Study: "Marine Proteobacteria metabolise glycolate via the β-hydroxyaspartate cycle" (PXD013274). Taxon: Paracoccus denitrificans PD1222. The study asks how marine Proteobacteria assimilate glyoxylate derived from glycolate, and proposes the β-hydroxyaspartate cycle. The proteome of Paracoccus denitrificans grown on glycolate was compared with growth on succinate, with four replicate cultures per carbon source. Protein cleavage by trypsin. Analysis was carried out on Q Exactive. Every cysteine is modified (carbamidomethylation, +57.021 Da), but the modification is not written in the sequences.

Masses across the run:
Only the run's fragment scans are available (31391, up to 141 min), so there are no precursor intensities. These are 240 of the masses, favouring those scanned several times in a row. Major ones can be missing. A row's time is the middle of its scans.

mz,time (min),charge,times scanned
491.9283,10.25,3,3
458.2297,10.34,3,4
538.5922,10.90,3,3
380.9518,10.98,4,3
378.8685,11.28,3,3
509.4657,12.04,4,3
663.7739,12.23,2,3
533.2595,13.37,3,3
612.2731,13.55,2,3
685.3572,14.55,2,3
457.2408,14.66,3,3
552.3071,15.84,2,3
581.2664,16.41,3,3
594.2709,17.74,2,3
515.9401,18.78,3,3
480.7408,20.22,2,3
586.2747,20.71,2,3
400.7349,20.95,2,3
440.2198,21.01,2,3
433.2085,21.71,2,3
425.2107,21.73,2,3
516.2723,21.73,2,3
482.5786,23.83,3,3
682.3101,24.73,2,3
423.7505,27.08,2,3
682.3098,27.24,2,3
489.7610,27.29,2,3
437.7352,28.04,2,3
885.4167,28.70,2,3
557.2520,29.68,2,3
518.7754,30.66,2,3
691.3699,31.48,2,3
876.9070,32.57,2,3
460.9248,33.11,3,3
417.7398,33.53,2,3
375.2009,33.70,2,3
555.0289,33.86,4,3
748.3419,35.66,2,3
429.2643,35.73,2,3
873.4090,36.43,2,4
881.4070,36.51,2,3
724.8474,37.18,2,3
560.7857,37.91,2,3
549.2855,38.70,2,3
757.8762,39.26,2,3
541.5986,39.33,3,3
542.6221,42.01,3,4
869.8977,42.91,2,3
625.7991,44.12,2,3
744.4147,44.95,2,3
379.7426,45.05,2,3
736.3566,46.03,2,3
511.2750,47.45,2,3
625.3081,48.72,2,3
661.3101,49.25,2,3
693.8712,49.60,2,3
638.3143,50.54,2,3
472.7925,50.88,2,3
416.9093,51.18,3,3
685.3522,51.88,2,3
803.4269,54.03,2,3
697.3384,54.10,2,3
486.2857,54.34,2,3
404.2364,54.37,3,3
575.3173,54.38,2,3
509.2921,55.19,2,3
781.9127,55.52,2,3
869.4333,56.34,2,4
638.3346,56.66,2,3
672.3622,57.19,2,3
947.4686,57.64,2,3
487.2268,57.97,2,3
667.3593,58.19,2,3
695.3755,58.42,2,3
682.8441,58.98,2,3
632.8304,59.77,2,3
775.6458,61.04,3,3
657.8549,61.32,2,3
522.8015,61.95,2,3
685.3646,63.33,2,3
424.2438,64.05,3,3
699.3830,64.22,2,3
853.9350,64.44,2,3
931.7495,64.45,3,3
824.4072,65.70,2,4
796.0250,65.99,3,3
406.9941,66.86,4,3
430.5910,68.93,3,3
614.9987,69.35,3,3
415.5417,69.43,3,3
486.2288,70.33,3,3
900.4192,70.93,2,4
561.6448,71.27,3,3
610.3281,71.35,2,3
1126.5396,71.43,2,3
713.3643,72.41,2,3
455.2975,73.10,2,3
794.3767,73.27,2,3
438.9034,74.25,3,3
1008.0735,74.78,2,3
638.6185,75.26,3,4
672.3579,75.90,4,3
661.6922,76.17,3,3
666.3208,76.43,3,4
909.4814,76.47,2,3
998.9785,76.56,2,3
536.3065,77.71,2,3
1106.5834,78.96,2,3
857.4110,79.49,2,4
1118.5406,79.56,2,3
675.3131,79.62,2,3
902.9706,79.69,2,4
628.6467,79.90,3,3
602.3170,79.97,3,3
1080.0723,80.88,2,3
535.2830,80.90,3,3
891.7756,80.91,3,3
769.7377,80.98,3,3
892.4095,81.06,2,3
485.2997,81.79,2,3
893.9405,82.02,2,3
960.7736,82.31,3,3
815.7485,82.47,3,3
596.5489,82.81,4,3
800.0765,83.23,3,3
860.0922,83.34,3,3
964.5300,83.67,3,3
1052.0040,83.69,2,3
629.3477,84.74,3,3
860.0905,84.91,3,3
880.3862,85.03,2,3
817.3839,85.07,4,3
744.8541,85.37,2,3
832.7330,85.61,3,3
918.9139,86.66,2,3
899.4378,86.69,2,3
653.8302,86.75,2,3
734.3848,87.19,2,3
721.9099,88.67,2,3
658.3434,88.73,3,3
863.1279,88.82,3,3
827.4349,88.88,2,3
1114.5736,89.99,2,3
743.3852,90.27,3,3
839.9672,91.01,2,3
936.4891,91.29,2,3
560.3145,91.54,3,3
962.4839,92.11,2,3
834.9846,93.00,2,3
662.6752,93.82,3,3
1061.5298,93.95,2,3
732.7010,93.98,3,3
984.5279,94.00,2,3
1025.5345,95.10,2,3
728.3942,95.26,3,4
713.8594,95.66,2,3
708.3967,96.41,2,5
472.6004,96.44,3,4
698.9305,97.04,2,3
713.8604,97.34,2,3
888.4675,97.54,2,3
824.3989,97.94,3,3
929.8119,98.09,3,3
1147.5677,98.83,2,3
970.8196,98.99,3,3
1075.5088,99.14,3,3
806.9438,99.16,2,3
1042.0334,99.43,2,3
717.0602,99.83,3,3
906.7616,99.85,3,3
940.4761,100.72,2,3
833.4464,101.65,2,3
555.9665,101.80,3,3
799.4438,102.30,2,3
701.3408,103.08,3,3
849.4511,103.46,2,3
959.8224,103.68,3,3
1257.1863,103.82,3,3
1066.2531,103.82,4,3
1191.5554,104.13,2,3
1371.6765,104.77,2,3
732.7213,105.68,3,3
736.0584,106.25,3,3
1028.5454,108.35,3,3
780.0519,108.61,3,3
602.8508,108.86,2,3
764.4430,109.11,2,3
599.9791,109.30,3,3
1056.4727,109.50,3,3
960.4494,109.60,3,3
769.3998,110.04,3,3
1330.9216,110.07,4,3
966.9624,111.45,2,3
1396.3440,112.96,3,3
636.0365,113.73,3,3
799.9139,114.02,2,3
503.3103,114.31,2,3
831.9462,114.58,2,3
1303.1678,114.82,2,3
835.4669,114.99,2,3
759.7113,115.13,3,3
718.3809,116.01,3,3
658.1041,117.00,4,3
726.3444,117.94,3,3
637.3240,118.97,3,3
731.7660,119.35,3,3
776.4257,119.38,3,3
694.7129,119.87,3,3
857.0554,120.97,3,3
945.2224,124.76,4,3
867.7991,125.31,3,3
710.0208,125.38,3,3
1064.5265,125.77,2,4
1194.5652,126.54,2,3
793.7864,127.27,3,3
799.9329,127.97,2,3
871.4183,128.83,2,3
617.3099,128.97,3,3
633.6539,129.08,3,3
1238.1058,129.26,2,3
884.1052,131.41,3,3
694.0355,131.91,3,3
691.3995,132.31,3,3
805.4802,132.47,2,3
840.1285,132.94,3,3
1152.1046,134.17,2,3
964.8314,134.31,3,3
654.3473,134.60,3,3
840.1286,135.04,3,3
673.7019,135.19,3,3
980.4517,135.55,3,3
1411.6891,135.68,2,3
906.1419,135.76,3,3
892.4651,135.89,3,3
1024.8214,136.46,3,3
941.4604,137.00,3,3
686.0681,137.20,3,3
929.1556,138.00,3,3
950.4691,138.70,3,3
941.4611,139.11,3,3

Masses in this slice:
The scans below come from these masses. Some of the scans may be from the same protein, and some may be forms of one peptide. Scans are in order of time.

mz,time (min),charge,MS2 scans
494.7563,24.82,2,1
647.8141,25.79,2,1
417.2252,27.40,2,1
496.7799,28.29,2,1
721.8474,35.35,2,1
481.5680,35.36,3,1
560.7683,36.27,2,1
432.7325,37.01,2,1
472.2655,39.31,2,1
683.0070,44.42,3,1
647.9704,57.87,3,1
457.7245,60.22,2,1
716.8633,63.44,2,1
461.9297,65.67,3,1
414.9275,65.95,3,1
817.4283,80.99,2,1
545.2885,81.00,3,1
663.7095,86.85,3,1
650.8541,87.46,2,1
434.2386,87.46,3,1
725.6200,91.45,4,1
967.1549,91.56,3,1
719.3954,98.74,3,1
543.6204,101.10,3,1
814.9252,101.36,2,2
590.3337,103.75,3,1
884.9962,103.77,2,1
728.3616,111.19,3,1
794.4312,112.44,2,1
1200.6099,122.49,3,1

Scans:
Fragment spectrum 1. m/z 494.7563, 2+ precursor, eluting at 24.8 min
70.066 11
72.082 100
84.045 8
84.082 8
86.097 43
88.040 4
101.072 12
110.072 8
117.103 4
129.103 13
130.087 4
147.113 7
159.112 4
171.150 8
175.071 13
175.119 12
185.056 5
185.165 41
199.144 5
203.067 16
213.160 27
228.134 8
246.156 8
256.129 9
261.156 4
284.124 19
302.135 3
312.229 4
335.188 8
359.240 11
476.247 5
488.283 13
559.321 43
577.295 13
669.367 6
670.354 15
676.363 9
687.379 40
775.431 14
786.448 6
Proposed sequence: DSVQAEIAR
How sure: 99%
Lower-ranked matches: none in contention
Source protein: Phosphoglucosamine mutase (glmM, A1AZG3)
Fragment matches:
| m/z | ion |
|---|---|
| 175.119 | y(1) |
| 246.156 | y(2) |
| 359.240 | y(3) |
| 488.283 | y(4) |
| 559.321 | y(5) |
| 687.379 | y(6) |
| 786.448 | y(7) |
| 203.067 | b(2) |
| 302.135 | b(3) |
| 669.367 | y(6)-H2O |
| 670.354 | y(6)-NH3 |
| 335.188 | y(6)-H2O++ |
| 185.056 | b(2)-H2O |
| 284.124 | b(3)-H2O |
| 88.040 | a(1) |
| 175.071 | a(2) |
| 228.134 | int VQ |
| 72.082 | immonium V |
| 84.045 | immonium E-H2O |
| 86.097 | immonium L/I |
| 101.072 | immonium Q |

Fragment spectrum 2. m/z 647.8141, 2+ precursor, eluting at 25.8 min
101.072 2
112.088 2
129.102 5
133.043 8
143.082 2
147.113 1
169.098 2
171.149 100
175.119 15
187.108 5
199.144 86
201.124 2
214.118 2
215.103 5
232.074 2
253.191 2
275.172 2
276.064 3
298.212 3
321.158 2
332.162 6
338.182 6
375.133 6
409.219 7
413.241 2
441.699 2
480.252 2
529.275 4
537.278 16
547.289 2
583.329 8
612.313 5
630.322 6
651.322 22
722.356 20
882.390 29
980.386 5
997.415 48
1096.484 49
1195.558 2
Proposed sequence: VVVDCANGAAYR
How sure: 99%
Lower-ranked matches: none in contention
Source protein: Phosphoglucosamine mutase (glmM, A1AZG3)
Fragment matches:
| m/z | ion |
|---|---|
| 175.119 | y(1) |
| 338.182 | y(2) |
| 409.219 | y(3) |
| 480.252 | y(4) |
| 537.278 | y(5) |
| 651.322 | y(6) |
| 722.356 | y(7) |
| 882.390 | y(8) |
| 441.699 | y(8)++ |
| 997.415 | y(9) |
| 1096.484 | y(10) |
| 1195.558 | y(11) |
| 199.144 | b(2) |
| 298.212 | b(3) |
| 413.241 | b(4) |
| 321.158 | y(2)-NH3 |
| 980.386 | y(9)-NH3 |
| 171.149 | a(2) |
| 143.082 | int AA |
| 187.108 | int VD-CO |
| 215.103 | int VD |
| 232.074 | int CA |
| 276.064 | int DC |
| 375.133 | int VDC |
| 112.088 | immonium R-NH3 |
| 133.043 | immonium C(cam) |

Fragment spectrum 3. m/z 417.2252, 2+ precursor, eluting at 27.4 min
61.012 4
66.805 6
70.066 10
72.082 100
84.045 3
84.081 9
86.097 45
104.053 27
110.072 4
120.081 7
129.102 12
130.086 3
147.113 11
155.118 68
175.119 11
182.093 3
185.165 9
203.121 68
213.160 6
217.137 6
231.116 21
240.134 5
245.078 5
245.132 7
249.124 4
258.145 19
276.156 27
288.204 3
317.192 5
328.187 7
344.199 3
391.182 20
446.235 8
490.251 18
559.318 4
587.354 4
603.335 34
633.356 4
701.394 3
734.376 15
Proposed sequence: VMIVDEK
How sure: 99%
Lower-ranked matches: none in contention
Source protein: Phosphoglucosamine mutase (glmM, A1AZG3)
Fragment matches:
| m/z | ion |
|---|---|
| 147.113 | y(1) |
| 276.156 | y(2) |
| 391.182 | y(3) |
| 490.251 | y(4) |
| 603.335 | y(5) |
| 734.376 | y(6) |
| 231.116 | b(2) |
| 344.199 | b(3) |
| 129.102 | y(1)-H2O |
| 130.086 | y(1)-NH3 |
| 258.145 | y(2)-H2O |
| 203.121 | a(2) |
| 185.165 | int IV-CO |
| 213.160 | int IV |
| 217.137 | int MI-CO |
| 245.078 | int DE |
| 245.132 | int MI |
| 328.187 | int IVD |
| 72.082 | immonium V |
| 84.045 | immonium E-H2O |
| 84.081 | immonium K-NH3 |
| 86.097 | immonium L/I |
| 104.053 | immonium M |

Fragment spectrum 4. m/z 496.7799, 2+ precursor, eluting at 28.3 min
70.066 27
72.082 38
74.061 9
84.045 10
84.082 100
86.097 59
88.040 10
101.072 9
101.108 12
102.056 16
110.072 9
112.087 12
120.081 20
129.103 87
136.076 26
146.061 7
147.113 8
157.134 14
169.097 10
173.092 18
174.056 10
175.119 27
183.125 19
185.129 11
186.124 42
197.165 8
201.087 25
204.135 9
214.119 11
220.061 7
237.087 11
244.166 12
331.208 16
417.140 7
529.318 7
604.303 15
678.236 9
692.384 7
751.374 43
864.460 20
Proposed sequence: KLFGTDGVR
How sure: 95%
Lower-ranked matches: none in contention
Source protein: Phosphoglucosamine mutase (glmM, A1AZG3)
Fragment matches:
| m/z | ion |
|---|---|
| 175.119 | y(1) |
| 331.208 | y(3) |
| 604.303 | y(6) |
| 751.374 | y(7) |
| 864.460 | y(8) |
| 529.318 | b(5)-H2O |
| 101.108 | a(1) |
| 72.082 | immonium V |
| 74.061 | immonium T |
| 84.082 | immonium K-NH3 |
| 86.097 | immonium L/I |
| 88.040 | immonium D |
| 112.087 | immonium R-NH3 |
| 120.081 | immonium F |

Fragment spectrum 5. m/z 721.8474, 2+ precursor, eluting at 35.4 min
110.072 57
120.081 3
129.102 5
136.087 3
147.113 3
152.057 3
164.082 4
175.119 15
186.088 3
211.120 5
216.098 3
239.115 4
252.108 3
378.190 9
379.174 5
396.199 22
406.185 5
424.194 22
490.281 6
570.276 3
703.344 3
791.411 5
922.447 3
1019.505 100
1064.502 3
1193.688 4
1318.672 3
Proposed sequence: ANTHPMTAEMALR
How sure: 99%
Lower-ranked matches: none in contention
Source protein: Phosphoglucosamine mutase (glmM, A1AZG3)
Fragment matches:
| m/z | ion |
|---|---|
| 175.119 | y(1) |
| 490.281 | y(4) |
| 791.411 | y(7) |
| 922.447 | y(8) |
| 1019.505 | y(9) |
| 186.088 | b(2) |
| 424.194 | b(4) |
| 570.276 | y(10)-NH3++ |
| 406.185 | b(4)-H2O |
| 396.199 | a(4) |
| 211.120 | int TH-CO |
| 216.098 | int NT |
| 239.115 | int TH |
| 110.072 | immonium H |

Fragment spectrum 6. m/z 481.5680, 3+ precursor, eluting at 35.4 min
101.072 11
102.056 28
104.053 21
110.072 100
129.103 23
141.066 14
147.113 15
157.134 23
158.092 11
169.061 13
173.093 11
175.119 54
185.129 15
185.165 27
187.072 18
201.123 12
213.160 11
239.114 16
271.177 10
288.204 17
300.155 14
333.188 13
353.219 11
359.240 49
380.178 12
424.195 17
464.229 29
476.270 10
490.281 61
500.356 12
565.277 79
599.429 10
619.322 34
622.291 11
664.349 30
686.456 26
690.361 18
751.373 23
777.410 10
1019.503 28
The same neutral mass as scan 5, in a different charge state and at about the same time. Shared peaks include scan 5's b(4), y(1), y(4) and y(9).
Proposed sequence: ANTHPMTAEMALR
How sure: 99%
Lower-ranked matches: none in contention
Source protein: Phosphoglucosamine mutase (glmM, A1AZG3)
Fragment matches:
| m/z | ion |
|---|---|
| 175.119 | y(1) |
| 288.204 | y(2) |
| 359.240 | y(3) |
| 490.281 | y(4) |
| 619.322 | y(5) |
| 690.361 | y(6) |
| 1019.503 | y(9) |
| 424.195 | b(4) |
| 271.177 | y(2)-NH3 |
| 169.061 | b(2)-NH3 |
| 158.092 | a(2) |
| 157.134 | int AL-CO |
| 173.093 | int TA |
| 185.129 | int AL |
| 239.114 | int TH |
| 102.056 | immonium E |
| 104.053 | immonium M |
| 110.072 | immonium H |
Probable second peptide in the scan: HNLQEHSVVLIR (3+), giving y(4) 500.356, y(5) 599.429, b(5) 622.291, y(6) 686.456

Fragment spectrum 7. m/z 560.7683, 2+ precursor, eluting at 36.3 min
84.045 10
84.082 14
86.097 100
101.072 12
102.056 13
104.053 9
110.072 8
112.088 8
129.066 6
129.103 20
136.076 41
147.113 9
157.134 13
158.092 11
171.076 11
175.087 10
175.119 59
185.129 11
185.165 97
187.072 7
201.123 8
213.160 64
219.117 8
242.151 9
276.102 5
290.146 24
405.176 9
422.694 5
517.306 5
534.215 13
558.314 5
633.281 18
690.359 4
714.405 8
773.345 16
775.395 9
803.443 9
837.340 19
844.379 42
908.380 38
Proposed sequence: VLAGM[+15.9949]VEDDR
How sure: 99%
Lower-ranked matches: none in contention
Source protein: Transcriptional regulator, GntR family (Pden_3944, A1B916)
Fragment matches:
| m/z | ion |
|---|---|
| 175.119 | y(1) |
| 290.146 | y(2) |
| 405.176 | y(3) |
| 534.215 | y(4) |
| 633.281 | y(5) |
| 837.340 | y(7) |
| 908.380 | y(8) |
| 213.160 | b(2) |
| 158.092 | y(1)-NH3 |
| 773.345 | y(7)-CH4SO |
| 844.379 | y(8)-CH4SO |
| 185.165 | a(2) |
| 101.072 | int AG-CO |
| 129.066 | int AG |
| 157.134 | int LA-CO |
| 185.129 | int LA |
| 242.151 | int LAG |
| 276.102 | int AGM[+15.9949] |
| 84.045 | immonium E-H2O |
| 86.097 | immonium L/I |
| 102.056 | immonium E |
| 104.053 | immonium M |
| 112.088 | immonium R-NH3 |

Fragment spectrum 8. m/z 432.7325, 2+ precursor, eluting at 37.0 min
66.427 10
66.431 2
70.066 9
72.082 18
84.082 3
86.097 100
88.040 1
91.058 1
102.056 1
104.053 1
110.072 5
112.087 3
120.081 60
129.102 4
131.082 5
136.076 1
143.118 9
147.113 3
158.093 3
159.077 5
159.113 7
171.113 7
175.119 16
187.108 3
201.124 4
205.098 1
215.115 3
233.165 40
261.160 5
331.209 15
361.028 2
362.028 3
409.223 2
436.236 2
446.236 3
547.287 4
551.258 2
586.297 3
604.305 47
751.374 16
Against scan 4, the neutral mass is about 128.09 Da lighter. The peaks in common include that scan's y(1), y(3), y(6) and y(7).
Proposed sequence: LFGTDGVR
How sure: 99%
Lower-ranked matches: none in contention
Source protein: Phosphoglucosamine mutase (glmM, A1AZG3)
Fragment matches:
| m/z | ion |
|---|---|
| 175.119 | y(1) |
| 331.209 | y(3) |
| 446.236 | y(4) |
| 547.287 | y(5) |
| 604.305 | y(6) |
| 751.374 | y(7) |
| 261.160 | b(2) |
| 158.093 | y(1)-NH3 |
| 586.297 | y(6)-H2O |
| 233.165 | a(2) |
| 131.082 | int GT-CO |
| 159.077 | int GT |
| 205.098 | int FG |
| 72.082 | immonium V |
| 86.097 | immonium L/I |
| 88.040 | immonium D |
| 112.087 | immonium R-NH3 |
| 120.081 | immonium F |

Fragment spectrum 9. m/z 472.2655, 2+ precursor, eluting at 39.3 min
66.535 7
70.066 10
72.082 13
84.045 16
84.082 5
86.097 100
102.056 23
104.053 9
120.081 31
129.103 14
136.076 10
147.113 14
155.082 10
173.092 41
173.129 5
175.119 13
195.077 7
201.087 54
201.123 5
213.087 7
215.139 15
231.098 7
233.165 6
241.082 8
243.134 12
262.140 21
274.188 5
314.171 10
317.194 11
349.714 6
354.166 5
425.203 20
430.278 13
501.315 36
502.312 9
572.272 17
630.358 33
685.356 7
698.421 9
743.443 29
Proposed sequence: AELEALAAR
How sure: 99%
Lower-ranked matches: none in contention
Source protein: Transcriptional regulator, GntR family (Pden_3944, A1B916)
Fragment matches:
| m/z | ion |
|---|---|
| 175.119 | y(1) |
| 317.194 | y(3) |
| 430.278 | y(4) |
| 501.315 | y(5) |
| 630.358 | y(6) |
| 743.443 | y(7) |
| 201.087 | b(2) |
| 314.171 | b(3) |
| 425.203 | b(4)-H2O |
| 173.092 | a(2) |
| 215.139 | int EL-CO |
| 243.134 | int EL |
| 84.045 | immonium E-H2O |
| 86.097 | immonium L/I |
| 102.056 | immonium E |

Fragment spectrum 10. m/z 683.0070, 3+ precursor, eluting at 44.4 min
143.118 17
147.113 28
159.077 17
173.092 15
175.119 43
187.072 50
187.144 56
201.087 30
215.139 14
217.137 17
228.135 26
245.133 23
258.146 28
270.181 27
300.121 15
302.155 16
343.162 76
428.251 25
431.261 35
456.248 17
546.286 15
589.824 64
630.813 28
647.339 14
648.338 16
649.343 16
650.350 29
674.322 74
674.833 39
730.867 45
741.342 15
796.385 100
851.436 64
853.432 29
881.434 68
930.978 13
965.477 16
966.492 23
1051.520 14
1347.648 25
Proposed sequence: ADVGIMISASHNPAHDNGIK
How sure: 99%
Lower-ranked matches: none in contention
Source protein: Phosphoglucosamine mutase (glmM, A1AZG3)
Fragment matches:
| m/z | ion |
|---|---|
| 147.113 | y(1) |
| 431.261 | y(4) |
| 546.286 | y(5) |
| 851.436 | y(8) |
| 965.477 | y(9) |
| 630.813 | y(12)++ |
| 1347.648 | y(13) |
| 674.322 | y(13)++ |
| 730.867 | y(14)++ |
| 796.385 | y(15)++ |
| 881.434 | y(17)++ |
| 930.978 | y(18)++ |
| 187.072 | b(2) |
| 343.162 | b(4) |
| 456.248 | b(5) |
| 159.077 | a(2) |
| 258.146 | a(3) |
| 428.251 | a(5) |
| 217.137 | int IM-CO |
| 245.133 | int IM |
| 270.181 | int VGI |
| 302.155 | int GIM |

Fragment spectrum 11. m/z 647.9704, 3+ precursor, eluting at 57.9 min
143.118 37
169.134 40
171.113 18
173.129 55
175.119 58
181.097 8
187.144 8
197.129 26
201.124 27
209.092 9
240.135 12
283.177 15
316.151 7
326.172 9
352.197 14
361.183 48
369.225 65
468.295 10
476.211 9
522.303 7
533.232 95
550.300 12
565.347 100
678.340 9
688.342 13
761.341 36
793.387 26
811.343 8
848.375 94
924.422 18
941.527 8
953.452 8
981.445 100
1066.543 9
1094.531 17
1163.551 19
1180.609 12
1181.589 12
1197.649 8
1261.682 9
Proposed sequence: AVLEHGADMGISLDGDADR
How sure: 99%
Lower-ranked matches: none in contention
Source protein: Phosphoglucosamine mutase (glmM, A1AZG3)
Fragment matches:
| m/z | ion |
|---|---|
| 175.119 | y(1) |
| 361.183 | y(3) |
| 181.097 | y(3)++ |
| 476.211 | y(4) |
| 533.232 | y(5) |
| 761.341 | y(7) |
| 848.375 | y(8) |
| 171.113 | b(2) |
| 550.300 | b(5) |
| 793.387 | b(8) |
| 924.422 | b(9) |
| 981.445 | b(10) |
| 1094.531 | b(11) |
| 1163.551 | b(12)-H2O |
| 143.118 | a(2) |
| 522.303 | a(5) |
| 953.452 | a(10) |
| 1066.543 | a(11) |
| 173.129 | int IS-CO |
| 201.124 | int IS |
| 316.151 | int SLD |

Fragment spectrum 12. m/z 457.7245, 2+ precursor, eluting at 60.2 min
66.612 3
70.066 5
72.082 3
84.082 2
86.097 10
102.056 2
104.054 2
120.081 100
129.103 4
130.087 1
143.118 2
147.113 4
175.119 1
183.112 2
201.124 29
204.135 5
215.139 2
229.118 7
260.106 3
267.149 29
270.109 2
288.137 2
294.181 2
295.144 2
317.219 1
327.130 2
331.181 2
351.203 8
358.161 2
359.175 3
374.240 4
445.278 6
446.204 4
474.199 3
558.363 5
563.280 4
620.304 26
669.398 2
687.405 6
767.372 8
Proposed sequence: FFGPDGFK
How sure: 99%
Lower-ranked matches: none in contention
Source protein: Phosphoglucosamine mutase (glmM, A1AZG3)
Fragment matches:
| m/z | ion |
|---|---|
| 147.113 | y(1) |
| 294.181 | y(2) |
| 351.203 | y(3) |
| 563.280 | y(5) |
| 620.304 | y(6) |
| 767.372 | y(7) |
| 295.144 | b(2) |
| 129.103 | y(1)-H2O |
| 130.087 | y(1)-NH3 |
| 267.149 | a(2) |
| 270.109 | int GPD |
| 327.130 | int GPDG |
| 70.066 | immonium P |
| 84.082 | immonium K-NH3 |
| 120.081 | immonium F |
Probable second peptide in the scan: DLEIAGLGK (2+), giving y(2) 204.135, b(2) 229.118, y(3) 317.219, b(3) 358.161, y(4) 374.240, y(5) 445.278, y(6) 558.363, y(7) 687.405

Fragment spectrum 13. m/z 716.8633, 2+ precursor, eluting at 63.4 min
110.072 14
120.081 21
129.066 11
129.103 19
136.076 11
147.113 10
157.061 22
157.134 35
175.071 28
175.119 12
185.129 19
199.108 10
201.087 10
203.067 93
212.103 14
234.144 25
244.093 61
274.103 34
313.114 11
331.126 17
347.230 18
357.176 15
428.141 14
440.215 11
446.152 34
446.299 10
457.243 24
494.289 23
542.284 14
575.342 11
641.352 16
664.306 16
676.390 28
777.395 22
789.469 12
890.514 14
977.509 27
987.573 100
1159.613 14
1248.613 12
Proposed sequence: SDAGDPTITEVLSK
How sure: 99%
Lower-ranked matches: none in contention
Source protein: SRPBCC family protein (Pden_0024, A1AXZ7)
Fragment matches:
| m/z | ion |
|---|---|
| 147.113 | y(1) |
| 234.144 | y(2) |
| 347.230 | y(3) |
| 446.299 | y(4) |
| 575.342 | y(5) |
| 676.390 | y(6) |
| 789.469 | y(7) |
| 890.514 | y(8) |
| 987.573 | y(9) |
| 494.289 | y(9)++ |
| 1159.613 | y(11) |
| 203.067 | b(2) |
| 274.103 | b(3) |
| 331.126 | b(4) |
| 446.152 | b(5) |
| 129.103 | y(1)-H2O |
| 313.114 | b(4)-H2O |
| 428.141 | b(5)-H2O |
| 175.071 | a(2) |
| 129.066 | int AG |
| 199.108 | int PT |
| 244.093 | int DAG |
| 542.284 | int PTITE |
| 641.352 | int PTITEV |

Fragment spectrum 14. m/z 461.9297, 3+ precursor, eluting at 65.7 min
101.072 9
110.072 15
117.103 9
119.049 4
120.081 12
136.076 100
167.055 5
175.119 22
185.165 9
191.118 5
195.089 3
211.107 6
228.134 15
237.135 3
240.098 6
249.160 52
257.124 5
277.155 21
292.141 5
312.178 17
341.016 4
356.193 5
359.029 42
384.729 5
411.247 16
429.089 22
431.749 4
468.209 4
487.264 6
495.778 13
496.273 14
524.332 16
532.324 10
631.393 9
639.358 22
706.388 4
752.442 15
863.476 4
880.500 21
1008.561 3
Proposed sequence: YLVQQLDLVHR
How sure: 80%
Lower-ranked matches: YLVQQLDIVHR, probability 15%
Leucine and isoleucine cannot be told apart here.
Source protein: Transcriptional regulator, GntR family (Pden_3944, A1B916)
Fragment matches (first sequence):
| m/z | ion |
|---|---|
| 175.119 | y(1) |
| 312.178 | y(2) |
| 411.247 | y(3) |
| 524.332 | y(4) |
| 639.358 | y(5) |
| 752.442 | y(6) |
| 880.500 | y(7) |
| 1008.561 | y(8) |
| 277.155 | b(2) |
| 863.476 | y(7)-NH3 |
| 431.749 | y(7)-H2O++ |
| 495.778 | y(8)-H2O++ |
| 496.273 | y(8)-NH3++ |
| 249.160 | a(2) |
| 228.134 | int VQ |
| 237.135 | int VH |
| 257.124 | int QQ |
| 356.193 | int VQQ |
| 101.072 | immonium Q |
| 110.072 | immonium H |
| 136.076 | immonium Y |

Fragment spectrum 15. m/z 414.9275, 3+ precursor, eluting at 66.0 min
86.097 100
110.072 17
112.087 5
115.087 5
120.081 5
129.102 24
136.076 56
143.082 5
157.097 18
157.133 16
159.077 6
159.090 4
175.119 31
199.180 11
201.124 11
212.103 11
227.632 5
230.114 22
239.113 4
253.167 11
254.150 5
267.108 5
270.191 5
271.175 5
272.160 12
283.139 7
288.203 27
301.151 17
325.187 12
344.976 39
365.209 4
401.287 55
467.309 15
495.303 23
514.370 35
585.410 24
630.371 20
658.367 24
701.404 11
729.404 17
Proposed sequence: LRPGAYALLIR
How sure: 99%
Lower-ranked matches: none in contention
Source protein: NUDIX hydrolase (Pden_0494, A1AZB2)
Fragment matches:
| m/z | ion |
|---|---|
| 175.119 | y(1) |
| 288.203 | y(2) |
| 401.287 | y(3) |
| 514.370 | y(4) |
| 585.410 | y(5) |
| 270.191 | b(2) |
| 495.303 | b(5) |
| 658.367 | b(6) |
| 729.404 | b(7) |
| 365.209 | b(7)++ |
| 271.175 | y(2)-NH3 |
| 253.167 | b(2)-NH3 |
| 467.309 | a(5) |
| 630.371 | a(6) |
| 86.097 | immonium L/I |
| 112.087 | immonium R-NH3 |
| 136.076 | immonium Y |

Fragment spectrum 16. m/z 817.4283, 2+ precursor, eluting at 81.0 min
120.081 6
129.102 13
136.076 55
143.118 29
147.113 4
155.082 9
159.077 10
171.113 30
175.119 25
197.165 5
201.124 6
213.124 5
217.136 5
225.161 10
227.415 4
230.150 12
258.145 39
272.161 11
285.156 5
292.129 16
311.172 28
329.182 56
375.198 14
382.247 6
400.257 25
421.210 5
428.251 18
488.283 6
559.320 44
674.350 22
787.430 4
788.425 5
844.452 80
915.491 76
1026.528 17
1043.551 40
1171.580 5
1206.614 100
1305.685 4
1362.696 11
Proposed sequence: AVTGVYQAGLDALAER
How sure: 99%
Lower-ranked matches: none in contention
Source protein: SRPBCC family protein (Pden_0024, A1AXZ7)
Fragment matches:
| m/z | ion |
|---|---|
| 175.119 | y(1) |
| 375.198 | y(3) |
| 488.283 | y(4) |
| 559.320 | y(5) |
| 674.350 | y(6) |
| 787.430 | y(7) |
| 844.452 | y(8) |
| 915.491 | y(9) |
| 1043.551 | y(10) |
| 1206.614 | y(11) |
| 1305.685 | y(12) |
| 1362.696 | y(13) |
| 171.113 | b(2) |
| 272.161 | b(3) |
| 329.182 | b(4) |
| 428.251 | b(5) |
| 1026.528 | y(10)-NH3 |
| 311.172 | b(4)-H2O |
| 143.118 | a(2) |
| 400.257 | a(5) |
| 159.077 | int TG |
| 201.124 | int VT |
| 258.145 | int VTG |
| 292.129 | int YQ |
| 421.210 | int TGVY |
| 136.076 | immonium Y |

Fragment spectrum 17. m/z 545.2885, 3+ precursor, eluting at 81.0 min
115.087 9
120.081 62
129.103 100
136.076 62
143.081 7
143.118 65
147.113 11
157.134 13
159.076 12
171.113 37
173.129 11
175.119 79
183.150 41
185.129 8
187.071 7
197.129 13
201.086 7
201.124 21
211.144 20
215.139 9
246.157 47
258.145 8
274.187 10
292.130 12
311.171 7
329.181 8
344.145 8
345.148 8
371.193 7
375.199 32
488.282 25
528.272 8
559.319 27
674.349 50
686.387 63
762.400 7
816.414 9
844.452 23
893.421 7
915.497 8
The same neutral mass as scan 16, in a different charge state and at about the same time. The peaks in common include that scan's b(4), y(1), y(3), y(4), y(5), y(6), y(8) and y(9).
Proposed sequence: AVTGVYQAGLDALAER
How sure: 99%
Lower-ranked matches: none in contention
Source protein: SRPBCC family protein (Pden_0024, A1AXZ7)
Fragment matches:
| m/z | ion |
|---|---|
| 175.119 | y(1) |
| 375.199 | y(3) |
| 488.282 | y(4) |
| 559.319 | y(5) |
| 674.349 | y(6) |
| 844.452 | y(8) |
| 915.497 | y(9) |
| 171.113 | b(2) |
| 329.181 | b(4) |
| 311.171 | b(4)-H2O |
| 143.118 | a(2) |
| 157.134 | int AL-CO |
| 159.076 | int TG |
| 173.129 | int VT-CO |
| 185.129 | int AL |
| 187.071 | int DA |
| 201.086 | int AE |
| 201.124 | int VT |
| 258.145 | int VTG |
| 292.130 | int YQ |
| 371.193 | int DALA |
| 136.076 | immonium Y |

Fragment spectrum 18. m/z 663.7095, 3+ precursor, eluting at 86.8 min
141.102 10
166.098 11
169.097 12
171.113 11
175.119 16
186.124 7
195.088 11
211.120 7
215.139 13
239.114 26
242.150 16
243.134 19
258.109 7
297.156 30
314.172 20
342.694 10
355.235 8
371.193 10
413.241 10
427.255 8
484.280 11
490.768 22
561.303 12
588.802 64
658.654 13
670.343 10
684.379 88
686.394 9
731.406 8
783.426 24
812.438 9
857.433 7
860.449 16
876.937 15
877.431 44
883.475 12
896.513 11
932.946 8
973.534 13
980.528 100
Proposed sequence: IEAIVAGEIIPAQPQNIGR
How sure: 99%
Lower-ranked matches: none in contention
Source protein: Phosphoglucosamine mutase (glmM, A1AZG3)
Fragment matches:
| m/z | ion |
|---|---|
| 175.119 | y(1) |
| 684.379 | y(6) |
| 342.694 | y(6)++ |
| 812.438 | y(7) |
| 883.475 | y(8) |
| 980.528 | y(9) |
| 490.768 | y(9)++ |
| 243.134 | b(2) |
| 314.172 | b(3) |
| 427.255 | b(4) |
| 783.426 | b(8) |
| 896.513 | b(9) |
| 215.139 | a(2) |
| 141.102 | int PA-CO |
| 169.097 | int PA |
| 258.109 | int AGE |
| 297.156 | int PAQ |
| 371.193 | int AGEI |
| 413.241 | int EAIV |
Probable second peptide in the scan: AVALIEAVGLTDR (2+), giving b(2) 171.113, b(3) 242.150, b(4) 355.235, y(5) 561.303, y(7) 731.406, y(8) 860.449, y(9) 973.534

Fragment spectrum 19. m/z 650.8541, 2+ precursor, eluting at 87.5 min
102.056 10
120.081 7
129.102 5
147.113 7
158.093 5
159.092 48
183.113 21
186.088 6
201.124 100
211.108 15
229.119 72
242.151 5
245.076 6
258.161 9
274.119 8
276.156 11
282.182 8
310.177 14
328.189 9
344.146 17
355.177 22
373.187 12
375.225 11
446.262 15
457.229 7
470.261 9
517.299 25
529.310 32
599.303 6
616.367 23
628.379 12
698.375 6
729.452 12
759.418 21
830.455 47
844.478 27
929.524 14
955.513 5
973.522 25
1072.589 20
Proposed sequence: EVVEDIVAAVEK
How sure: 99%
Lower-ranked matches: none in contention
Source protein: Phosphoglucosamine mutase (glmM, A1AZG3)
Fragment matches:
| m/z | ion |
|---|---|
| 147.113 | y(1) |
| 276.156 | y(2) |
| 375.225 | y(3) |
| 446.262 | y(4) |
| 517.299 | y(5) |
| 616.367 | y(6) |
| 729.452 | y(7) |
| 844.478 | y(8) |
| 973.522 | y(9) |
| 1072.589 | y(10) |
| 229.119 | b(2) |
| 328.189 | b(3) |
| 457.229 | b(4) |
| 129.102 | y(1)-H2O |
| 955.513 | y(9)-H2O |
| 211.108 | b(2)-H2O |
| 310.177 | b(3)-H2O |
| 102.056 | a(1) |
| 201.124 | a(2) |
| 242.151 | int VAA |
| 245.076 | int ED |
| 344.146 | int VED |

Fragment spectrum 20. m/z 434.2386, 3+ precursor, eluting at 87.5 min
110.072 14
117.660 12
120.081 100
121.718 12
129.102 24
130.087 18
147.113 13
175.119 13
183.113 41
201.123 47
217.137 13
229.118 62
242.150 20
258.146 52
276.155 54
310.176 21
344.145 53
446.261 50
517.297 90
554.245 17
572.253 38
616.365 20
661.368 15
Same neutral mass as scan 19, in a different charge state and at about the same time. Shared peaks include that scan's b(2), y(1), y(2), y(4), y(5) and y(6).
Proposed sequence: EVVEDIVAAVEK
How sure: 99%
Lower-ranked matches: none in contention
Source protein: Phosphoglucosamine mutase (glmM, A1AZG3)
Fragment matches:
| m/z | ion |
|---|---|
| 147.113 | y(1) |
| 276.155 | y(2) |
| 446.261 | y(4) |
| 517.297 | y(5) |
| 616.365 | y(6) |
| 229.118 | b(2) |
| 572.253 | b(5) |
| 129.102 | y(1)-H2O |
| 130.087 | y(1)-NH3 |
| 258.146 | y(2)-H2O |
| 310.176 | b(3)-H2O |
| 554.245 | b(5)-H2O |
| 201.123 | a(2) |
| 242.150 | int VAA |
| 344.145 | int VED |

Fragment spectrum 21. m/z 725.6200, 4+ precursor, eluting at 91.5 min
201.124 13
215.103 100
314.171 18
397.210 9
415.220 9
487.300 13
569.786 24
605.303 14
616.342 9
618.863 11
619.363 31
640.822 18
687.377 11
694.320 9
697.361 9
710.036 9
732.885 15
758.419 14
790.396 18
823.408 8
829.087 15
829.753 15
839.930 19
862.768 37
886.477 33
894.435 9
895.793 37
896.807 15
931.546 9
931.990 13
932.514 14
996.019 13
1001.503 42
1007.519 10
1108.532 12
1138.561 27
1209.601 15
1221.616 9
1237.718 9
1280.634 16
Proposed sequence: DVVTLDEHQAIVDAIAAHDGAAAEQALR
How sure: 99%
Lower-ranked matches: none in contention
Source protein: Transcriptional regulator, GntR family (Pden_3944, A1B916)
Fragment matches:
| m/z | ion |
|---|---|
| 487.300 | y(4) |
| 616.342 | y(5) |
| 687.377 | y(6) |
| 758.419 | y(7) |
| 886.477 | y(9) |
| 1001.503 | y(10) |
| 1138.561 | y(11) |
| 569.786 | y(11)++ |
| 1209.601 | y(12) |
| 605.303 | y(12)++ |
| 1280.634 | y(13) |
| 640.822 | y(13)++ |
| 697.361 | y(14)++ |
| 732.885 | y(15)++ |
| 790.396 | y(16)++ |
| 839.930 | y(17)++ |
| 931.990 | y(19)++ |
| 996.019 | y(20)++ |
| 710.036 | y(21)+++ |
| 829.087 | y(24)+++ |
| 862.768 | y(25)+++ |
| 895.793 | y(26)+++ |
| 215.103 | b(2) |
| 314.171 | b(3) |
| 415.220 | b(4) |
| 1108.532 | b(10) |
| 1221.616 | b(11) |
| 397.210 | b(4)-H2O |
| 201.124 | int VT |

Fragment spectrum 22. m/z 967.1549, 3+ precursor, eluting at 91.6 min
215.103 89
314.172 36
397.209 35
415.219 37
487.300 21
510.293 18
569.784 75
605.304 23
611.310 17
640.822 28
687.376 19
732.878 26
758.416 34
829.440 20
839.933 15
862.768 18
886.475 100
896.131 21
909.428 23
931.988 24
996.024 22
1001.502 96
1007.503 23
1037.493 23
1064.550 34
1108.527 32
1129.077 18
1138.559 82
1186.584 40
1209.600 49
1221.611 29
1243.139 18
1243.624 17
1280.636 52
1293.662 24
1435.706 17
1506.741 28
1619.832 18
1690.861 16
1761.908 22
The same neutral mass as scan 21, in a different charge state and at about the same time. Shared peaks include scan 21's y(12)++, y(13), y(13)++, y(15)++, y(17)++, y(19)++, y(20)++ and y(25)+++.
Proposed sequence: DVVTLDEHQAIVDAIAAHDGAAAEQALR
How sure: 99%
Lower-ranked matches: none in contention
Source protein: Transcriptional regulator, GntR family (Pden_3944, A1B916)
Fragment matches:
| m/z | ion |
|---|---|
| 487.300 | y(4) |
| 687.376 | y(6) |
| 758.416 | y(7) |
| 886.475 | y(9) |
| 1001.502 | y(10) |
| 1138.559 | y(11) |
| 569.784 | y(11)++ |
| 1209.600 | y(12) |
| 605.304 | y(12)++ |
| 1280.636 | y(13) |
| 640.822 | y(13)++ |
| 732.878 | y(15)++ |
| 839.933 | y(17)++ |
| 931.988 | y(19)++ |
| 996.024 | y(20)++ |
| 1064.550 | y(21)++ |
| 1129.077 | y(22)++ |
| 1186.584 | y(23)++ |
| 1293.662 | y(25)++ |
| 862.768 | y(25)+++ |
| 215.103 | b(2) |
| 314.172 | b(3) |
| 415.219 | b(4) |
| 909.428 | b(8) |
| 1037.493 | b(9) |
| 1108.527 | b(10) |
| 1221.611 | b(11) |
| 611.310 | b(11)++ |
| 1435.706 | b(13) |
| 1506.741 | b(14) |
| 1619.832 | b(15) |
| 1690.861 | b(16) |
| 1761.908 | b(17) |
| 1007.503 | b(19)++ |
| 397.209 | b(4)-H2O |
| 510.293 | b(5)-H2O |

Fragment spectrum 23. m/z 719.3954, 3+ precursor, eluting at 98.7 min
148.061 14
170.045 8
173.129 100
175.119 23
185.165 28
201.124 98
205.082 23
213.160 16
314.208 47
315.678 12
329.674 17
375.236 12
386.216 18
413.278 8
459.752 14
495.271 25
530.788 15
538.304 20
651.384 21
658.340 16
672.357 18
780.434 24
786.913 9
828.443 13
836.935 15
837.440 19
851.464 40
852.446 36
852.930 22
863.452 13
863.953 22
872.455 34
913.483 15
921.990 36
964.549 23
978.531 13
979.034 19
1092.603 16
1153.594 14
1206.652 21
Proposed sequence: SLIVATLDHNQLAELYTVR
How sure: 99%
Lower-ranked matches: none in contention
Source protein: Transcriptional regulator, GntR family (Pden_3944, A1B916)
Fragment matches:
| m/z | ion |
|---|---|
| 175.119 | y(1) |
| 375.236 | y(3) |
| 538.304 | y(4) |
| 651.384 | y(5) |
| 780.434 | y(6) |
| 851.464 | y(7) |
| 964.549 | y(8) |
| 1092.603 | y(9) |
| 1206.652 | y(10) |
| 672.357 | y(11)++ |
| 836.935 | y(14)++ |
| 872.455 | y(15)++ |
| 921.990 | y(16)++ |
| 978.531 | y(17)++ |
| 201.124 | b(2) |
| 314.208 | b(3) |
| 413.278 | b(4) |
| 863.452 | y(15)-H2O++ |
| 913.483 | y(16)-NH3++ |
| 173.129 | a(2) |
| 185.165 | int IV-CO |
| 213.160 | int IV |
| 837.440 | y(14)++ 13C |
| 863.953 | y(15)-H2O++ 13C |
| 979.034 | y(17)++ 13C |

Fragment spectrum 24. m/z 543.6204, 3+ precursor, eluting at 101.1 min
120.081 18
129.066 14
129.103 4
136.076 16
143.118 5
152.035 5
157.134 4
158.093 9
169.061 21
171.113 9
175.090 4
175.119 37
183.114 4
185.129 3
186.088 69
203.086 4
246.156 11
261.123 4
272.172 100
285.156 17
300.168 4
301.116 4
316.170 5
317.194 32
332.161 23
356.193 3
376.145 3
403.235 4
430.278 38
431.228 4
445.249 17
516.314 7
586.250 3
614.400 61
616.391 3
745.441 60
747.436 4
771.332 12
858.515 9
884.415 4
Proposed sequence: GQVADGDQIMALLAAR
How sure: 99%
Lower-ranked matches: none in contention
Source protein: Phosphoglucosamine mutase (glmM, A1AZG3)
Fragment matches:
| m/z | ion |
|---|---|
| 175.119 | y(1) |
| 246.156 | y(2) |
| 317.194 | y(3) |
| 430.278 | y(4) |
| 614.400 | y(6) |
| 745.441 | y(7) |
| 186.088 | b(2) |
| 285.156 | b(3) |
| 356.193 | b(4) |
| 771.332 | b(8) |
| 884.415 | b(9) |
| 300.168 | y(3)-NH3 |
| 169.061 | b(2)-NH3 |
| 158.093 | a(2) |
| 143.118 | int VA-CO |
| 157.134 | int AL-CO |
| 171.113 | int VA |
| 175.090 | int MA-CO |
| 185.129 | int AL |
| 203.086 | int MA |
| 301.116 | int GDQ |
| 316.170 | int IMA |

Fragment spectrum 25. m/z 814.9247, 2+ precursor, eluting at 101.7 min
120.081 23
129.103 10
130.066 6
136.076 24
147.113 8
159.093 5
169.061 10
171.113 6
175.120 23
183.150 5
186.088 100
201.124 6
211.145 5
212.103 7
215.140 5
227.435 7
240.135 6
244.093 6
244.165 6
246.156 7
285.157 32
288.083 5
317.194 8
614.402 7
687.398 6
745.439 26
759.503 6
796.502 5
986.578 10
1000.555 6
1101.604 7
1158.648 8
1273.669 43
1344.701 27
The same neutral mass as scan 24, at another charge. The peaks in common include that scan's b(2), b(3), y(1), y(2), y(3), y(6) and y(7).
Proposed sequence: GQVADGDQIMALLAAR
How sure: 99%
Lower-ranked matches: none in contention
Source protein: Phosphoglucosamine mutase (glmM, A1AZG3)
Fragment matches:
| m/z | ion |
|---|---|
| 175.120 | y(1) |
| 246.156 | y(2) |
| 317.194 | y(3) |
| 614.402 | y(6) |
| 745.439 | y(7) |
| 986.578 | y(9) |
| 1101.604 | y(10) |
| 1158.648 | y(11) |
| 1273.669 | y(12) |
| 1344.701 | y(13) |
| 186.088 | b(2) |
| 285.157 | b(3) |
| 169.061 | b(2)-NH3 |
| 171.113 | int VA |
| 244.093 | int DQ |
| 288.083 | int DGD |

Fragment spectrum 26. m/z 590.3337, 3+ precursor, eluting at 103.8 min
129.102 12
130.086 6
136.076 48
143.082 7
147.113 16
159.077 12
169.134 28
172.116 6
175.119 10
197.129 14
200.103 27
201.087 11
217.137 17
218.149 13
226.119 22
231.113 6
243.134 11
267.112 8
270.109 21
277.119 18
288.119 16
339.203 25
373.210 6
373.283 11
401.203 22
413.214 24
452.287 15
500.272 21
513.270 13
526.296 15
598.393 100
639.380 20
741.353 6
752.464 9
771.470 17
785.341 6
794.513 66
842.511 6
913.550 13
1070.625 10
Proposed sequence: ASELVAQFEPVPQLLK
How sure: 99%
Lower-ranked matches: none in contention
Source protein: Phosphoglucosamine mutase (glmM, A1AZG3)
Fragment matches:
| m/z | ion |
|---|---|
| 147.113 | y(1) |
| 373.283 | y(3) |
| 598.393 | y(5) |
| 794.513 | y(7) |
| 1070.625 | y(9) |
| 159.077 | b(2) |
| 288.119 | b(3) |
| 401.203 | b(4) |
| 500.272 | b(5) |
| 129.102 | y(1)-H2O |
| 130.086 | y(1)-NH3 |
| 270.109 | b(3)-H2O |
| 373.210 | a(4) |
| 169.134 | int PV-CO |
| 197.129 | int PV |
| 200.103 | int AQ |
| 226.119 | int PQ |
| 243.134 | int EL |
| 277.119 | int FE |
| 339.203 | int PQL |
| 452.287 | int PQLL |

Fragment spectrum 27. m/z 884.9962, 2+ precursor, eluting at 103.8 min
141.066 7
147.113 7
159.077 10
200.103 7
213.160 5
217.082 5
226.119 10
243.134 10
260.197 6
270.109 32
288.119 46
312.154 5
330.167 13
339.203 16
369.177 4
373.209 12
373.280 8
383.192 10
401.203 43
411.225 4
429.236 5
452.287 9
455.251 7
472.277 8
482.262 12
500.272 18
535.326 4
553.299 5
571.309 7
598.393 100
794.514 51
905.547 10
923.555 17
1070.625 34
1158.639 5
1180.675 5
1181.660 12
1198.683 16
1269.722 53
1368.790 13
Same neutral mass as scan 26, in a different charge state and at about the same time. The peaks in common include scan 26's b(3), b(4), b(5), y(1), y(3), y(5), y(7) and y(9).
Proposed sequence: ASELVAQFEPVPQLLK
How sure: 99%
Lower-ranked matches: none in contention
Source protein: Phosphoglucosamine mutase (glmM, A1AZG3)
Fragment matches:
| m/z | ion |
|---|---|
| 147.113 | y(1) |
| 260.197 | y(2) |
| 373.280 | y(3) |
| 598.393 | y(5) |
| 794.514 | y(7) |
| 923.555 | y(8) |
| 1070.625 | y(9) |
| 1198.683 | y(10) |
| 1269.722 | y(11) |
| 1368.790 | y(12) |
| 159.077 | b(2) |
| 288.119 | b(3) |
| 401.203 | b(4) |
| 500.272 | b(5) |
| 571.309 | b(6) |
| 905.547 | y(8)-H2O |
| 1180.675 | y(10)-H2O |
| 1181.660 | y(10)-NH3 |
| 141.066 | b(2)-H2O |
| 270.109 | b(3)-H2O |
| 383.192 | b(4)-H2O |
| 482.262 | b(5)-H2O |
| 553.299 | b(6)-H2O |
| 373.209 | a(4) |
| 472.277 | a(5) |
| 200.103 | int AQ |
| 213.160 | int LV |
| 217.082 | int SE |
| 226.119 | int PQ |
| 243.134 | int EL |
| 312.154 | int SEL-H2O |
| 330.167 | int SEL |
| 339.203 | int PQL |
| 429.236 | int SELV |
| 452.287 | int PQLL |
| 535.326 | int PVPQL |

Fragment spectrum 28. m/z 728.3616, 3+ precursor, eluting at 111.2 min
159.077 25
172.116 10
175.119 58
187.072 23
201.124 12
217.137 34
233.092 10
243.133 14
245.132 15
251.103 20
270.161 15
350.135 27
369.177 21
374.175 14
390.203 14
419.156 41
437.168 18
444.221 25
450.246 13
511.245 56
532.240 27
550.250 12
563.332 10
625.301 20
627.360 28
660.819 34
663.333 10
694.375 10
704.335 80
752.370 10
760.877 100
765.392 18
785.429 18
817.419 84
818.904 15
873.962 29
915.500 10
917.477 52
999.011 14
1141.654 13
Proposed sequence: DAYSLILSAIDNGSYRPGDR
How sure: 99%
Lower-ranked matches: none in contention
Source protein: Transcriptional regulator, GntR family (Pden_3944, A1B916)
Fragment matches:
| m/z | ion |
|---|---|
| 175.119 | y(1) |
| 444.221 | y(4) |
| 511.245 | y(9)++ |
| 625.301 | y(11)++ |
| 660.819 | y(12)++ |
| 704.335 | y(13)++ |
| 760.877 | y(14)++ |
| 817.419 | y(15)++ |
| 873.962 | y(16)++ |
| 917.477 | y(17)++ |
| 999.011 | y(18)++ |
| 187.072 | b(2) |
| 350.135 | b(3) |
| 437.168 | b(4) |
| 550.250 | b(5) |
| 663.333 | b(6) |
| 752.370 | y(14)-NH3++ |
| 419.156 | b(4)-H2O |
| 532.240 | b(5)-H2O |
| 159.077 | a(2) |
| 201.124 | int SL |
| 233.092 | int YS-H2O |
| 251.103 | int YS |

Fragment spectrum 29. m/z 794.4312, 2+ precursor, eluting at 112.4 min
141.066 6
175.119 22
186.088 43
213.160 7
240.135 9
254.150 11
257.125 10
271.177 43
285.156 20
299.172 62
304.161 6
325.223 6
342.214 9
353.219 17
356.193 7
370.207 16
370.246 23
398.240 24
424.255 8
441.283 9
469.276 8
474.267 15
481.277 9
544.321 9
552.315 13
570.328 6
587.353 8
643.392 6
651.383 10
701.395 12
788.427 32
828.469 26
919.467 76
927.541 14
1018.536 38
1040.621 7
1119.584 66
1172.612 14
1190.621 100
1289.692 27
Proposed sequence: GGALVATVMSNLGLER
How sure: 99%
Lower-ranked matches: none in contention
Source protein: Phosphoglucosamine mutase (glmM, A1AZG3)
Fragment matches:
| m/z | ion |
|---|---|
| 175.119 | y(1) |
| 304.161 | y(2) |
| 474.267 | y(4) |
| 587.353 | y(5) |
| 701.395 | y(6) |
| 788.427 | y(7) |
| 919.467 | y(8) |
| 1018.536 | y(9) |
| 1119.584 | y(10) |
| 1190.621 | y(11) |
| 1289.692 | y(12) |
| 186.088 | b(3) |
| 299.172 | b(4) |
| 398.240 | b(5) |
| 469.276 | b(6) |
| 570.328 | b(7) |
| 1172.612 | y(11)-H2O |
| 552.315 | b(7)-H2O |
| 651.383 | b(8)-H2O |
| 271.177 | a(4) |
| 370.246 | a(5) |
| 441.283 | a(6) |
| 213.160 | int LV |
| 285.156 | int NLG |
Probable second peptide in the scan: QTEIVVEGIDQQLVGQVAANIR (3+), giving y(5) 544.321, y(6) 643.392, y(8) 828.469, y(9) 927.541, y(10) 1040.621

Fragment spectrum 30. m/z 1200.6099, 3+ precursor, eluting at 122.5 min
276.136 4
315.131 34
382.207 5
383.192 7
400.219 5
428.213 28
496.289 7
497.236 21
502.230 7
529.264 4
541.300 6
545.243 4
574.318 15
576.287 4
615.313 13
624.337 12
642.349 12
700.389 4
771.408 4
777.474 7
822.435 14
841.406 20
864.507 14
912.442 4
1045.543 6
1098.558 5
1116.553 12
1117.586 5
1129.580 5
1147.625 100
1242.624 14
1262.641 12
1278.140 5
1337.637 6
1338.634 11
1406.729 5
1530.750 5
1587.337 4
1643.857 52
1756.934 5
Proposed sequence: DGAALLTFQQAPEPEFQLPGGGIDPGESPLAALHR
How sure: 90%
Lower-ranked matches: none in contention
Source protein: NUDIX hydrolase (Pden_0494, A1AZB2)
Fragment matches:
| m/z | ion |
|---|---|
| 777.474 | y(7) |
| 864.507 | y(8) |
| 1147.625 | y(11) |
| 574.318 | y(11)++ |
| 1262.641 | y(12) |
| 1643.857 | y(17) |
| 822.435 | y(17)++ |
| 1756.934 | y(18) |
| 1129.580 | y(22)++ |
| 1242.624 | y(24)++ |
| 1278.140 | y(25)++ |
| 315.131 | b(4) |
| 428.213 | b(5) |
| 541.300 | b(6) |
| 642.349 | b(7) |
| 1045.543 | b(10) |
| 1116.553 | b(11) |
| 624.337 | b(7)-H2O |
| 771.408 | b(8)-H2O |
| 1098.558 | b(11)-H2O |
| 400.219 | a(5) |
| 276.136 | int FQ |
| 382.207 | int PGGGI |
| 383.192 | int GIDP |
| 497.236 | int PGGGID |
| 502.230 | int PEFQ |
| 615.313 | int PEFQL |

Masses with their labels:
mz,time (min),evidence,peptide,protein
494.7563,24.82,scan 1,DSVQAEIAR,glmM
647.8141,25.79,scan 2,VVVDCANGAAYR,glmM
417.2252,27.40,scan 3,VMIVDEK,glmM
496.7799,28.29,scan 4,KLFGTDGVR,glmM
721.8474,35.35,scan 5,ANTHPMTAEMALR,glmM
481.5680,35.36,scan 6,ANTHPMTAEMALR,glmM
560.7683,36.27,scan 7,VLAGM[+15.9949]VEDDR,"Transcriptional regulator, GntR family (A1B916)"
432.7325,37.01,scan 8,LFGTDGVR,glmM
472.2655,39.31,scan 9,AELEALAAR,"Transcriptional regulator, GntR family (A1B916)"
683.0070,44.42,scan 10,ADVGIMISASHNPAHDNGIK,glmM
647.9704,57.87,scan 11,AVLEHGADMGISLDGDADR,glmM
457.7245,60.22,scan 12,FFGPDGFK,glmM
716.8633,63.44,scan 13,SDAGDPTITEVLSK,SRPBCC family protein (A1AXZ7)
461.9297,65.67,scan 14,YLVQQLDLVHR (I or L uncertain),"Transcriptional regulator, GntR family (A1B916)"
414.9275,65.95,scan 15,LRPGAYALLIR,NUDIX hydrolase (A1AZB2)
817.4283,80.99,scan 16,AVTGVYQAGLDALAER,SRPBCC family protein (A1AXZ7)
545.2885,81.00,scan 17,AVTGVYQAGLDALAER,SRPBCC family protein (A1AXZ7)
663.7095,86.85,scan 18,IEAIVAGEIIPAQPQNIGR,glmM
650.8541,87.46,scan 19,EVVEDIVAAVEK,glmM
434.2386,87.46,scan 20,EVVEDIVAAVEK,glmM
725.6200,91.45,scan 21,DVVTLDEHQAIVDAIAAHDGAAAEQALR,"Transcriptional regulator, GntR family (A1B916)"
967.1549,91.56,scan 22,DVVTLDEHQAIVDAIAAHDGAAAEQALR,"Transcriptional regulator, GntR family (A1B916)"
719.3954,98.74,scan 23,SLIVATLDHNQLAELYTVR,"Transcriptional regulator, GntR family (A1B916)"
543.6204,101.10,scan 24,GQVADGDQIMALLAAR,glmM
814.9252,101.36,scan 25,GQVADGDQIMALLAAR,glmM
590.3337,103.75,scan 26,ASELVAQFEPVPQLLK,glmM
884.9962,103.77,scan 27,ASELVAQFEPVPQLLK,glmM
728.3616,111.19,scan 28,DAYSLILSAIDNGSYRPGDR,"Transcriptional regulator, GntR family (A1B916)"
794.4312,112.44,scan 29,GGALVATVMSNLGLER,glmM
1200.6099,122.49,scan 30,DGAALLTFQQAPEPEFQLPGGGIDPGESPLAALHR,NUDIX hydrolase (A1AZB2)

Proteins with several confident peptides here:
- Scans 1, 2, 3, 4, 5, 6, 8, 10, 11, 12, 18, 19, 20, 24, 25, 26, 27 and 29: 14 peptides of Phosphoglucosamine mutase (glmM, A1AZG3). These scans cover residues 4-12, 15-27, 94-121, 130-148, 178-189, 229-270, 279-294, 361-376, 390-398 and 434-445 of its 447 residues.
- Scans 7, 9, 14, 21, 22, 23 and 28: 6 peptides of Transcriptional regulator, GntR family (Pden_3944, A1B916). These scans cover residues 3-22, 58-85, 98-107, 135-145 and 161-188 of its 211 residues.
- Scans 13, 16 and 17: 2 peptides of SRPBCC family protein (Pden_0024, A1AXZ7). These scans cover residues 83-96 and 163-178 of its 183 residues.
- Scans 15 and 30: 2 peptides of NUDIX hydrolase (Pden_0494, A1AZB2). These scans cover residues 16-61 of its 146 residues.